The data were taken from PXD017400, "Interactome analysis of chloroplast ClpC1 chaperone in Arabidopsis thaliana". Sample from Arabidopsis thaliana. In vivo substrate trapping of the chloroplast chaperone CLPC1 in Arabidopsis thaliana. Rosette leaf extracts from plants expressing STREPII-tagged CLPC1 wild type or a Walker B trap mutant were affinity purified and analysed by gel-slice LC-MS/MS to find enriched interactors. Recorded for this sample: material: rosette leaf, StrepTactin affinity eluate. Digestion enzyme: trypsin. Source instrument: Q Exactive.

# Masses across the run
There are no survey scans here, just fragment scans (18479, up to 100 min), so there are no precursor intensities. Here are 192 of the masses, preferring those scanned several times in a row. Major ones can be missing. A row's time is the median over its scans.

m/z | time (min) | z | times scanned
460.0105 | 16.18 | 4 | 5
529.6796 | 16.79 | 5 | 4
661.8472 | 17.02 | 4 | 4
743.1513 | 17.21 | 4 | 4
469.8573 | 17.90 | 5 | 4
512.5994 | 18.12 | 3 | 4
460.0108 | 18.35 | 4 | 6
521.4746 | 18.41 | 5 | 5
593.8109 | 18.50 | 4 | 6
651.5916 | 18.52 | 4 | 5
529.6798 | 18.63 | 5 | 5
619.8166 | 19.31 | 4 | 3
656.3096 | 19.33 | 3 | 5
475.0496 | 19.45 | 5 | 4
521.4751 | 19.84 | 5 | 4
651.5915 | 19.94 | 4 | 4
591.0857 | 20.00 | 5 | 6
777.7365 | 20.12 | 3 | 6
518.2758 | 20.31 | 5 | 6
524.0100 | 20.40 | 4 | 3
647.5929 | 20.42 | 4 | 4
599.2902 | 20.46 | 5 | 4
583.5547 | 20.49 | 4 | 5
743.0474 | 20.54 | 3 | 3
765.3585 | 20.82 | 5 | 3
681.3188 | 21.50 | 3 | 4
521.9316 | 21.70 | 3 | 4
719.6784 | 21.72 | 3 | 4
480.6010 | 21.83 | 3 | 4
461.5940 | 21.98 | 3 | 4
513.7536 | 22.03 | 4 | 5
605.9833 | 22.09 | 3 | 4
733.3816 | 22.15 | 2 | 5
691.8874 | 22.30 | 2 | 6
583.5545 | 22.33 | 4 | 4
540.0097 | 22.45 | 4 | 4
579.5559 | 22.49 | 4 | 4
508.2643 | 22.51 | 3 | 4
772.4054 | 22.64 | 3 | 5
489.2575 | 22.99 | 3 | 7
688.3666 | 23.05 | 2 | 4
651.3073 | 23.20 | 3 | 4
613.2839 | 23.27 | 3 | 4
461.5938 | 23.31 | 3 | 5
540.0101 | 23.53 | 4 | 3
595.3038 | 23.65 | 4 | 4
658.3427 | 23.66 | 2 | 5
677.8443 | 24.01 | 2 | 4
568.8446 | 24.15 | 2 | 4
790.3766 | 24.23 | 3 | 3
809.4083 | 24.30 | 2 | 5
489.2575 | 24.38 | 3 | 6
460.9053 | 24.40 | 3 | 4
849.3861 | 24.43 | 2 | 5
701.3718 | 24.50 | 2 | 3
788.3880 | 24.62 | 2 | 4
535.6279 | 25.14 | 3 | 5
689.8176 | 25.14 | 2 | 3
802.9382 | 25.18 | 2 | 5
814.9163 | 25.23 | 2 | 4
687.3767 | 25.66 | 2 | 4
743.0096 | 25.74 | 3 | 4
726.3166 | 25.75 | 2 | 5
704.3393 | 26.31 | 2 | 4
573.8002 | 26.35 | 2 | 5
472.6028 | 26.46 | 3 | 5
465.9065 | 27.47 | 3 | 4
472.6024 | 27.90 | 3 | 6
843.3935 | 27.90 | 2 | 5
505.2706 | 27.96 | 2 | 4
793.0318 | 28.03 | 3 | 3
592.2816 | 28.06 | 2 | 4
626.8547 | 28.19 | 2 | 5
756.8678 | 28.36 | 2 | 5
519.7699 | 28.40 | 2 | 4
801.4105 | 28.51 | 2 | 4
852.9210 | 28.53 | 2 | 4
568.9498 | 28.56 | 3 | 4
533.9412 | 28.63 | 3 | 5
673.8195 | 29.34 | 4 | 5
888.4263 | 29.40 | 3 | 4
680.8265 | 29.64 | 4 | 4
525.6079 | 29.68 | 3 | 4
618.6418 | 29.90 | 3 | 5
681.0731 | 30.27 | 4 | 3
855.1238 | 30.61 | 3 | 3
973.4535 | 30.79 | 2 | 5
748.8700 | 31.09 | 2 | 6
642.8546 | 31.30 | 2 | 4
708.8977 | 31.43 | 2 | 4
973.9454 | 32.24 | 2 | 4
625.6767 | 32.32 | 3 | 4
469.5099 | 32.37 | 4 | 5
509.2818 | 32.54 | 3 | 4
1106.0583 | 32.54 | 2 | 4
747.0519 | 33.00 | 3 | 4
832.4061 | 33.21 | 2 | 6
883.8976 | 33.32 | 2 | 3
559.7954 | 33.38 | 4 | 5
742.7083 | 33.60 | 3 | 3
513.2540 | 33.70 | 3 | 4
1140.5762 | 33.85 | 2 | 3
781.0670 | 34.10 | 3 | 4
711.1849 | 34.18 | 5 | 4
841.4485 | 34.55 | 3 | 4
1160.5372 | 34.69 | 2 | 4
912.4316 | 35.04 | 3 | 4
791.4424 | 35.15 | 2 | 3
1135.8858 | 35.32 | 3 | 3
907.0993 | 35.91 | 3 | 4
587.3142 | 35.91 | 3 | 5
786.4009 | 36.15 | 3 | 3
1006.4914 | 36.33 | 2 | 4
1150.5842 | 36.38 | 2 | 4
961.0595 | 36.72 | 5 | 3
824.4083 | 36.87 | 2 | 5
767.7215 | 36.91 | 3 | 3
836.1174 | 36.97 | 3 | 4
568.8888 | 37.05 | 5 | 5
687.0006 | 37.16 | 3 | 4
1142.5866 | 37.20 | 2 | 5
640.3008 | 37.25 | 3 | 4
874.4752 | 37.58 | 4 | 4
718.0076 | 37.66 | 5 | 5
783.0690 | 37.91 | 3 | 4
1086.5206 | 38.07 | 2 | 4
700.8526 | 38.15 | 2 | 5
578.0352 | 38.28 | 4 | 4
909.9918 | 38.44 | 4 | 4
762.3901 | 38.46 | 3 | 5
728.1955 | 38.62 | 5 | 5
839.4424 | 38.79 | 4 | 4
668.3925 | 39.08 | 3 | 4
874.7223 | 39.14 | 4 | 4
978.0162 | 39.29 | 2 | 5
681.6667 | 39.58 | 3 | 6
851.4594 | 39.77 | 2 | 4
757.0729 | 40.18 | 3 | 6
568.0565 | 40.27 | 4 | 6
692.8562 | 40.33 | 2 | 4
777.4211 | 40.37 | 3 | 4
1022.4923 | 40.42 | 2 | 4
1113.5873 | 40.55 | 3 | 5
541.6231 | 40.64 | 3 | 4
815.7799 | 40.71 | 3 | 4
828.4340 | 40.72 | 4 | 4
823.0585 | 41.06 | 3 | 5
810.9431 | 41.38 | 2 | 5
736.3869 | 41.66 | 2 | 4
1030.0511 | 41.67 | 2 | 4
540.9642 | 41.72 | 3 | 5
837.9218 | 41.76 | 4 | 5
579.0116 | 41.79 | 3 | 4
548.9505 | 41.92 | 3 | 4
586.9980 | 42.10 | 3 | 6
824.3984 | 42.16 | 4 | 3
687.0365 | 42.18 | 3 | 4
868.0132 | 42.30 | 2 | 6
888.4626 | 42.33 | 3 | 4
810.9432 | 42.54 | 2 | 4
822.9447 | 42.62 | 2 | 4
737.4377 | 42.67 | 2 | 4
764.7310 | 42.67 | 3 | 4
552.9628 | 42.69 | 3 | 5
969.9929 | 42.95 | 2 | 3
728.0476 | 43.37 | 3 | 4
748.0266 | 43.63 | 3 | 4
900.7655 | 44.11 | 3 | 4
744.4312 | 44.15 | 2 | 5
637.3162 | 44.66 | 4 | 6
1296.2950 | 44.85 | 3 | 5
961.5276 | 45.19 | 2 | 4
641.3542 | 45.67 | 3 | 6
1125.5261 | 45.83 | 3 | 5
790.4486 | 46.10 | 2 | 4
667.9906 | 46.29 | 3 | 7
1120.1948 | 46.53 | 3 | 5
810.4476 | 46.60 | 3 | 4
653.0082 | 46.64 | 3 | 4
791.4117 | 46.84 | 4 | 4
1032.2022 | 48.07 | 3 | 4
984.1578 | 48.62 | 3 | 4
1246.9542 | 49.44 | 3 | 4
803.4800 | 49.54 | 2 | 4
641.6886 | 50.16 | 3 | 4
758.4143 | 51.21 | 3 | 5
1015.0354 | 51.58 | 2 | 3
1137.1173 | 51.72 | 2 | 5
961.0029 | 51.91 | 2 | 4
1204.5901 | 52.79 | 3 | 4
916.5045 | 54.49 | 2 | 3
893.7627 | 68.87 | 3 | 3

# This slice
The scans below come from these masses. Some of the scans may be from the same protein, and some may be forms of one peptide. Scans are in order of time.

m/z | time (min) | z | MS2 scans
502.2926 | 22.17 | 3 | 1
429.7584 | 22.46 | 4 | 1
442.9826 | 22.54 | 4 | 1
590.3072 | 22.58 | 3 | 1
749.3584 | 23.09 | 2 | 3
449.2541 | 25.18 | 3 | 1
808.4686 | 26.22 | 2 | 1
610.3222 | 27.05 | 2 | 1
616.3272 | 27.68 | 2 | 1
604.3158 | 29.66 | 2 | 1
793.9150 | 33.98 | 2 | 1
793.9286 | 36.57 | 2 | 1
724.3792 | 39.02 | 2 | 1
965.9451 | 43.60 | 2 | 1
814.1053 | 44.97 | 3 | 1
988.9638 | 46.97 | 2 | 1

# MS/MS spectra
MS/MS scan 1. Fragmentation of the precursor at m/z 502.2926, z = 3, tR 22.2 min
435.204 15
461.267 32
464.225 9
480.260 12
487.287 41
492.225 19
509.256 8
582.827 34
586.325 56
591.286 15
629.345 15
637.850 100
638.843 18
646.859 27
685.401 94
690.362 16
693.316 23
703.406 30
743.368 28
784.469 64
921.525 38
Leading candidate: VLQSGVHVVVGTPGR
Estimated confidence: 0.99
Fragment assignments: y13-H2O 2+ 637.850, y7 685.401, y8 784.469, y6 586.325, y9 921.525, y12 2+ 582.827, y9 2+ 461.267, y14 2+ 703.406, y13 2+ 646.859

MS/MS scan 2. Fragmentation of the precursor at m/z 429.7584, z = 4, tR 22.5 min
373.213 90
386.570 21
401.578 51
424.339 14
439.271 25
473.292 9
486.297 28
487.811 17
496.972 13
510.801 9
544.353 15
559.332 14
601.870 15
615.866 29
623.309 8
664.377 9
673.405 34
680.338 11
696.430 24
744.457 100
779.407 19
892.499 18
Leading candidate: DLK[Carbamidomethyl]EHVIKPIIPEK
Estimated confidence: 0.35
Could also be: DLKEH[Carbamidomethyl]VIKPIIPEK - 0.15; DLKE[Carbamidomethyl]HVIKPIIPEK - 0.15; [Carbamidomethyl]-DLKEHVIKPIIPEK - 0.05
Fragment assignments under the best match: y12 2+ 744.457, y3 373.213, b10 2+ 615.866, y4 486.297, y6 696.430, b6 779.407, b7 892.499, b9 2+ 559.332, b5 680.338, b8 2+ 510.801

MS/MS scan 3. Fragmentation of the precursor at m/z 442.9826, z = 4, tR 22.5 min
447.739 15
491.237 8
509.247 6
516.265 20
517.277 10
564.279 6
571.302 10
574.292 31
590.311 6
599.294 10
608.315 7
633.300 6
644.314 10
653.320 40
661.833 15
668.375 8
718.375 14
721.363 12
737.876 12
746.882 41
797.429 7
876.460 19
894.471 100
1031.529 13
Leading candidate: IYGLQYHPEVTHSPK
Estimated confidence: 0.99
Fragment assignments: y8 894.471, y13 2+ 746.882, y11-NH3 2+ 653.320, y9 2+ 516.265, y8-H2O 876.460, y11 2+ 661.833, y8 2+ 447.739, y12 2+ 718.375, y9 1031.529, b6-NH3 721.363, y13-H2O 2+ 737.876, y6 668.375, y7 797.429, parent 3+ 590.311, b13 3+ 509.247, int PEVTH 564.279

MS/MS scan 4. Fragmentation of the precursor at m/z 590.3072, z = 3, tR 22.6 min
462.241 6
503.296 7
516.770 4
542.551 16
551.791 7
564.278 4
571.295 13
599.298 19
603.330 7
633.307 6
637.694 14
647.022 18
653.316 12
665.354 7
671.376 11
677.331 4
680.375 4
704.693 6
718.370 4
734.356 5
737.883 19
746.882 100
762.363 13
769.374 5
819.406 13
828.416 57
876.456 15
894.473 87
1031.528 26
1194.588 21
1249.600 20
The same neutral mass as scan 3, at another charge and at about the same time. The peaks in common include scan 3's y8, y9, y12 2+ and y13 2+.
Leading candidate: IYGLQYHPEVTHSPK
Estimated confidence: 0.90
Fragment assignments: y13 2+ 746.882, y8 894.473, y14 2+ 828.416, y9 1031.528, y10 1194.588, y13-H2O 2+ 737.883, y8-H2O 876.456, y14-H2O 2+ 819.406, y11-NH3 2+ 653.316, int PEVTH 564.278, y12 2+ 718.370

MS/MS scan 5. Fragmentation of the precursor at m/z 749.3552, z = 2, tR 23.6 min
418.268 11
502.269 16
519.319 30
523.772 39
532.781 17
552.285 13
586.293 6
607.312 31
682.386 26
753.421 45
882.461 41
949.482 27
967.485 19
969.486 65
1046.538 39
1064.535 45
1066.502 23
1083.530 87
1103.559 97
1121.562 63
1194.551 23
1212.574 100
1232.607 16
Leading candidate: GEVENSEAYTASLK
Estimated confidence: 0.90
Fragment assignments: y11 1212.574, y10 1083.530, y9 969.486, y7 753.421, y8 882.461, y5 519.319, y6 682.386, y11-H2O 1194.551, y10-NH3 1066.502, y4 418.268

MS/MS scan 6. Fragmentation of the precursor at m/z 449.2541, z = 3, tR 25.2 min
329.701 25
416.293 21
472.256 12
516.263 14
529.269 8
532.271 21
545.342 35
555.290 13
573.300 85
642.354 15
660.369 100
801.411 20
Leading candidate: SLRDTIDELRK
Estimated confidence: 0.99
Fragment assignments: y5 660.369, b5 573.300, y4 545.342, b7 801.411, y5-H2O 642.354, b5-H2O 555.290, b4 472.256

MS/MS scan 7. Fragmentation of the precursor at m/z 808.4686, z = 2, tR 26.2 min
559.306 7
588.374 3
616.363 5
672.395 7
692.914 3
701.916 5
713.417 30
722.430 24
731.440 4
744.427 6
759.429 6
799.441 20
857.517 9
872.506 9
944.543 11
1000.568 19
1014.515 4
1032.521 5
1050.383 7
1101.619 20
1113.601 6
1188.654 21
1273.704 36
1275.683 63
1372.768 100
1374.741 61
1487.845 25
Leading candidate: KIVSSTGALSLSEVPK
Estimated confidence: 0.99
Fragment assignments: b14 1372.768, y13 1275.683, y14 1374.741, b13 1273.704, y15 1487.845, y12 1188.654, y11 1101.619, y10 1000.568, b10 944.543, y8 872.506, b9 857.517, y5 559.306, y6 672.395, y7 759.429, b8 744.427, b6 616.363, a6 588.374

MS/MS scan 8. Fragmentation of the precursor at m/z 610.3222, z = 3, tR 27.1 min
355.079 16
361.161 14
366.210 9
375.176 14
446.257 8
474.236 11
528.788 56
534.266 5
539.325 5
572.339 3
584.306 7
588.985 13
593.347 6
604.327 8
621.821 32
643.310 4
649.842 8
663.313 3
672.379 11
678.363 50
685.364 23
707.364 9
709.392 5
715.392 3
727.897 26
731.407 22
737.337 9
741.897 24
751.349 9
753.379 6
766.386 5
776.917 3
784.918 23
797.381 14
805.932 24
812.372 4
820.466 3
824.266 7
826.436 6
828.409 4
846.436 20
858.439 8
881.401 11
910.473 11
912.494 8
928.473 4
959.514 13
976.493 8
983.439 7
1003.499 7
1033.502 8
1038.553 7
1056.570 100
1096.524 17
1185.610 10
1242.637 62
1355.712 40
Leading candidate: IM[Oxidation]NVLGEPIDERGEIK
Estimated confidence: 0.99
Fragment assignments: y9 1056.570, y11 1242.637, y9 2+ 528.788, y12 2+ 678.363, y12 1355.712, y11 2+ 621.821, y13 2+ 727.897, y14 2+ 784.918, y6 731.407, y7 846.436, b3 375.176, parent-CH4SO 3+ 588.985, y8 959.514, b4 474.236, y10 1185.610, y6 2+ 366.210, y15 2+ 858.439, y4 446.257, parent-H2O 3+ 604.327, y9-H2O 1038.553, y10-H2O 2+ 584.306, y15-CH4SO 2+ 826.436, b7-CH4SO 709.392, y7-H2O 828.409

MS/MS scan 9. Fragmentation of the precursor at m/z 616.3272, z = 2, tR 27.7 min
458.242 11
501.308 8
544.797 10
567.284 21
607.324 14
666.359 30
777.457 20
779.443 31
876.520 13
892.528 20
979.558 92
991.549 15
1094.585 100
Leading candidate: HDSLLVFSTGR
Estimated confidence: 0.99
Fragment assignments: y10 1094.585, y9 979.558, y7 779.443, y6 666.359, y5 567.284, y8 892.528, parent-H2O 2+ 607.324
Likely co-fragmented peptide: GSPDVYLSGPIK (2+, m/z 616.83): y5 501.308, y7 777.457, y8 876.520, y9 991.549

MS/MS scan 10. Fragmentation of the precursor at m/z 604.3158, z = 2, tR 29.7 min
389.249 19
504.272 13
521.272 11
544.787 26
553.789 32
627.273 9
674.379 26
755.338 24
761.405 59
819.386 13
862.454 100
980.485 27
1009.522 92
Leading candidate: TPFTSGLDLEK
Estimated confidence: 0.99
Fragment assignments: y8 862.454, y9 1009.522, y7 761.405, y10 2+ 553.789, y6 674.379, y10-H2O 2+ 544.787, b8 819.386, y4 504.272

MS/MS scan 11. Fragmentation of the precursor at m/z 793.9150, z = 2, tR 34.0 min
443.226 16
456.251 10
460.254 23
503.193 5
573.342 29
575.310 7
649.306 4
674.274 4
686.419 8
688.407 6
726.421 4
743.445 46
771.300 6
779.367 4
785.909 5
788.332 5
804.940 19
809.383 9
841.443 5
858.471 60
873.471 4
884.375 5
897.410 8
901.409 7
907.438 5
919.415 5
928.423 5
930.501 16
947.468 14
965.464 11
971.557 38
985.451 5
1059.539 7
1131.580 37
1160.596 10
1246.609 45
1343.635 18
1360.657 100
Leading candidate: IINDC[Carbamidomethyl]LDGLIQNAK
Estimated confidence: 0.99
Fragment assignments: y12 1360.657, y8 858.471, y7 743.445, y11 1246.609, y9 971.557, y10 1131.580, y5 573.342, y4 460.254, y12-NH3 1343.635, y4-NH3 443.226, b4 456.251, y6 686.419, b8 901.409, int INDC[Carbamidomethyl] 503.193, y8-NH3 841.443, b8-NH3 884.375, y7-NH3 726.421

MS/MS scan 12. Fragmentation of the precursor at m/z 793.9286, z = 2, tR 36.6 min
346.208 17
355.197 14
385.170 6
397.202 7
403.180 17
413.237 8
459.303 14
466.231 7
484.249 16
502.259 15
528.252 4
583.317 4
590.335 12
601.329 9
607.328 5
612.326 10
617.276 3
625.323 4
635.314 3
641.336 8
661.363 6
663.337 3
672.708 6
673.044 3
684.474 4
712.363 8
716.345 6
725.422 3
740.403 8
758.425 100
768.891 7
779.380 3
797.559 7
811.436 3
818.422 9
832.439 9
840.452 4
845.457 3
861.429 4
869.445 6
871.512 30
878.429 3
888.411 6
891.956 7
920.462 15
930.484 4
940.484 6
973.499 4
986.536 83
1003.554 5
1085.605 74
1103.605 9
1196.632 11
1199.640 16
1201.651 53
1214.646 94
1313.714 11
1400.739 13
Leading candidate: VSSVEVDLPAMLAQK
Estimated confidence: 0.99
Fragment assignments: y7 758.425, y11 1214.646, y9 986.536, y10 1085.605, y8 871.512, int SSVE 403.180, y3 346.208, b5-H2O 484.249, b5 502.259, b4-H2O 355.197, y13 1400.739, y5 590.335, y11-H2O 1196.632, y12 1313.714, b6 601.329, y6 661.363, b7 716.345, b6-H2O 583.317

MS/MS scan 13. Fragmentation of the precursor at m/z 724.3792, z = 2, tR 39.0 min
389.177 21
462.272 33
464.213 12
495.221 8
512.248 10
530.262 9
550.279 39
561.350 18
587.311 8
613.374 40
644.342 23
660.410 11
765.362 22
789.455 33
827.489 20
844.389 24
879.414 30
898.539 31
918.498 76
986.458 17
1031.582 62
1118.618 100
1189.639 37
Leading candidate: SGNASLEEVVMALK
Estimated confidence: 0.99
Fragment assignments: y10 1118.618, y8 918.498, y9 1031.582, y11 1189.639, y4 462.272, y7 789.455, y5 561.350, y6 660.410, b6-H2O 512.248, b6 530.262

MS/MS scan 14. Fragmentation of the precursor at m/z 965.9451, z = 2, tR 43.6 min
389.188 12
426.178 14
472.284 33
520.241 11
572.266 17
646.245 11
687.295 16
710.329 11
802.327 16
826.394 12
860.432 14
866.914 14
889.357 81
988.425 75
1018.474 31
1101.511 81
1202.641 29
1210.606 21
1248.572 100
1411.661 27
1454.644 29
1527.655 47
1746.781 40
Leading candidate: ALGYDYFLVSDDDYFK
Estimated confidence: 0.99
Fragment assignments: y10 1248.572, y7 889.357, y9 1101.511, y8 988.425, y14 1746.781, y11 1411.661, y4 572.266, y6 802.327, y5 687.295, b5 520.241

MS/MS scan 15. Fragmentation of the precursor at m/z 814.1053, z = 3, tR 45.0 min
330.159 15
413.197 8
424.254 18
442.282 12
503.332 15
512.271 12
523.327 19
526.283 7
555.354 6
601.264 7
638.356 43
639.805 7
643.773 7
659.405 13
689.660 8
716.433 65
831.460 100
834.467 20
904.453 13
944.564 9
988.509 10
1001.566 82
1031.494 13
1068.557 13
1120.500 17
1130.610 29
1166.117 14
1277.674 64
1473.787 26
Leading candidate: SEIPVVQVDPVFEGLDGGVGSLVK
Estimated confidence: 0.90
Fragment assignments: y9 831.460, y11 1001.566, y8 716.433, y13 1277.674, int PVVQVD 638.356, y12 1130.610, y15 1473.787, b8-H2O 834.467, int PVVQV 523.327, int PVVQ 424.254, y7 659.405, b5 526.283

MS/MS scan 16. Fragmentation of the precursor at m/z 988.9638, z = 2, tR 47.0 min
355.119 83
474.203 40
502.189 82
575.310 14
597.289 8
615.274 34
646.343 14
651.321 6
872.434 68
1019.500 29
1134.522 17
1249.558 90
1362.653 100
Leading candidate: [Gln->pyro-Glu]-QDQFLLDDFPEAGEIEK
Estimated confidence: 0.99
Fragment assignments: y12 1362.653, y11 1249.558, b3 355.119, b4 502.189, y8 872.434, b5 615.274, y9 1019.500, y10 1134.522, y5 575.310, y6 646.343, int PEAGEI 597.289

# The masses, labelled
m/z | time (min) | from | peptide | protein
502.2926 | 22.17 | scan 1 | VLQSGVHVVVGTPGR | TIF4A-3
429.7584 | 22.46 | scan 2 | DLK[Carbamidomethyl]EHVIKPIIPEK (only a guess) | SAM2, if the peptide is right
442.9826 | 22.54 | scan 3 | IYGLQYHPEVTHSPK | GMP synthase [glutamine-hydrolyzing] (Q9CAD1)
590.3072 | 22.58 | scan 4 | IYGLQYHPEVTHSPK | GMP synthase [glutamine-hydrolyzing] (Q9CAD1)
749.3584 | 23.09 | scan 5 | GEVENSEAYTASLK | SPP2
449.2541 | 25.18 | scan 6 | SLRDTIDELRK | SPP2
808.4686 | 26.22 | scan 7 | KIVSSTGALSLSEVPK | LPD1
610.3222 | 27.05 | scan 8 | IM[Oxidation]NVLGEPIDERGEIK | At5g08670 (or a close relative)
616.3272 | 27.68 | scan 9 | HDSLLVFSTGR | SPP2 (or a close relative)
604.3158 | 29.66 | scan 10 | TPFTSGLDLEK | LPD1 (or a close relative)
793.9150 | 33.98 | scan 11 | IINDC[Carbamidomethyl]LDGLIQNAK | CYP97B3
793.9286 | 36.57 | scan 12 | VSSVEVDLPAMLAQK | LPD1 (or a close relative)
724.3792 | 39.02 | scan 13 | SGNASLEEVVMALK | MAM1 (or a close relative)
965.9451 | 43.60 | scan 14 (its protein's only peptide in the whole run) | ALGYDYFLVSDDDYFK | OMR1 (rests on one peptide)
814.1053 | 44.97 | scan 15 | SEIPVVQVDPVFEGLDGGVGSLVK | APR1 (or a close relative)
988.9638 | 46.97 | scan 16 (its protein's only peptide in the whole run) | [Gln->pyro-Glu]-QDQFLLDDFPEAGEIEK | UGT92A1 (rests on one peptide)

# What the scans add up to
- Scans 5, 6 and 9: 3 peptides of Probable sucrose-phosphatase 2 (SPP2, Q9SJ66). These scans cover residues 44-54, 300-313 and 331-341 of its 422 residues. 1 of the peptides could also come from a close relative.
- Scans 7, 10 and 12: 3 peptides of Dihydrolipoyl dehydrogenase 1, mitochondrial (LPD1, Q9M5K3). These scans cover residues 114-128, 200-215 and 315-325 of its 507 residues. 2 of the peptides could also come from a close relative.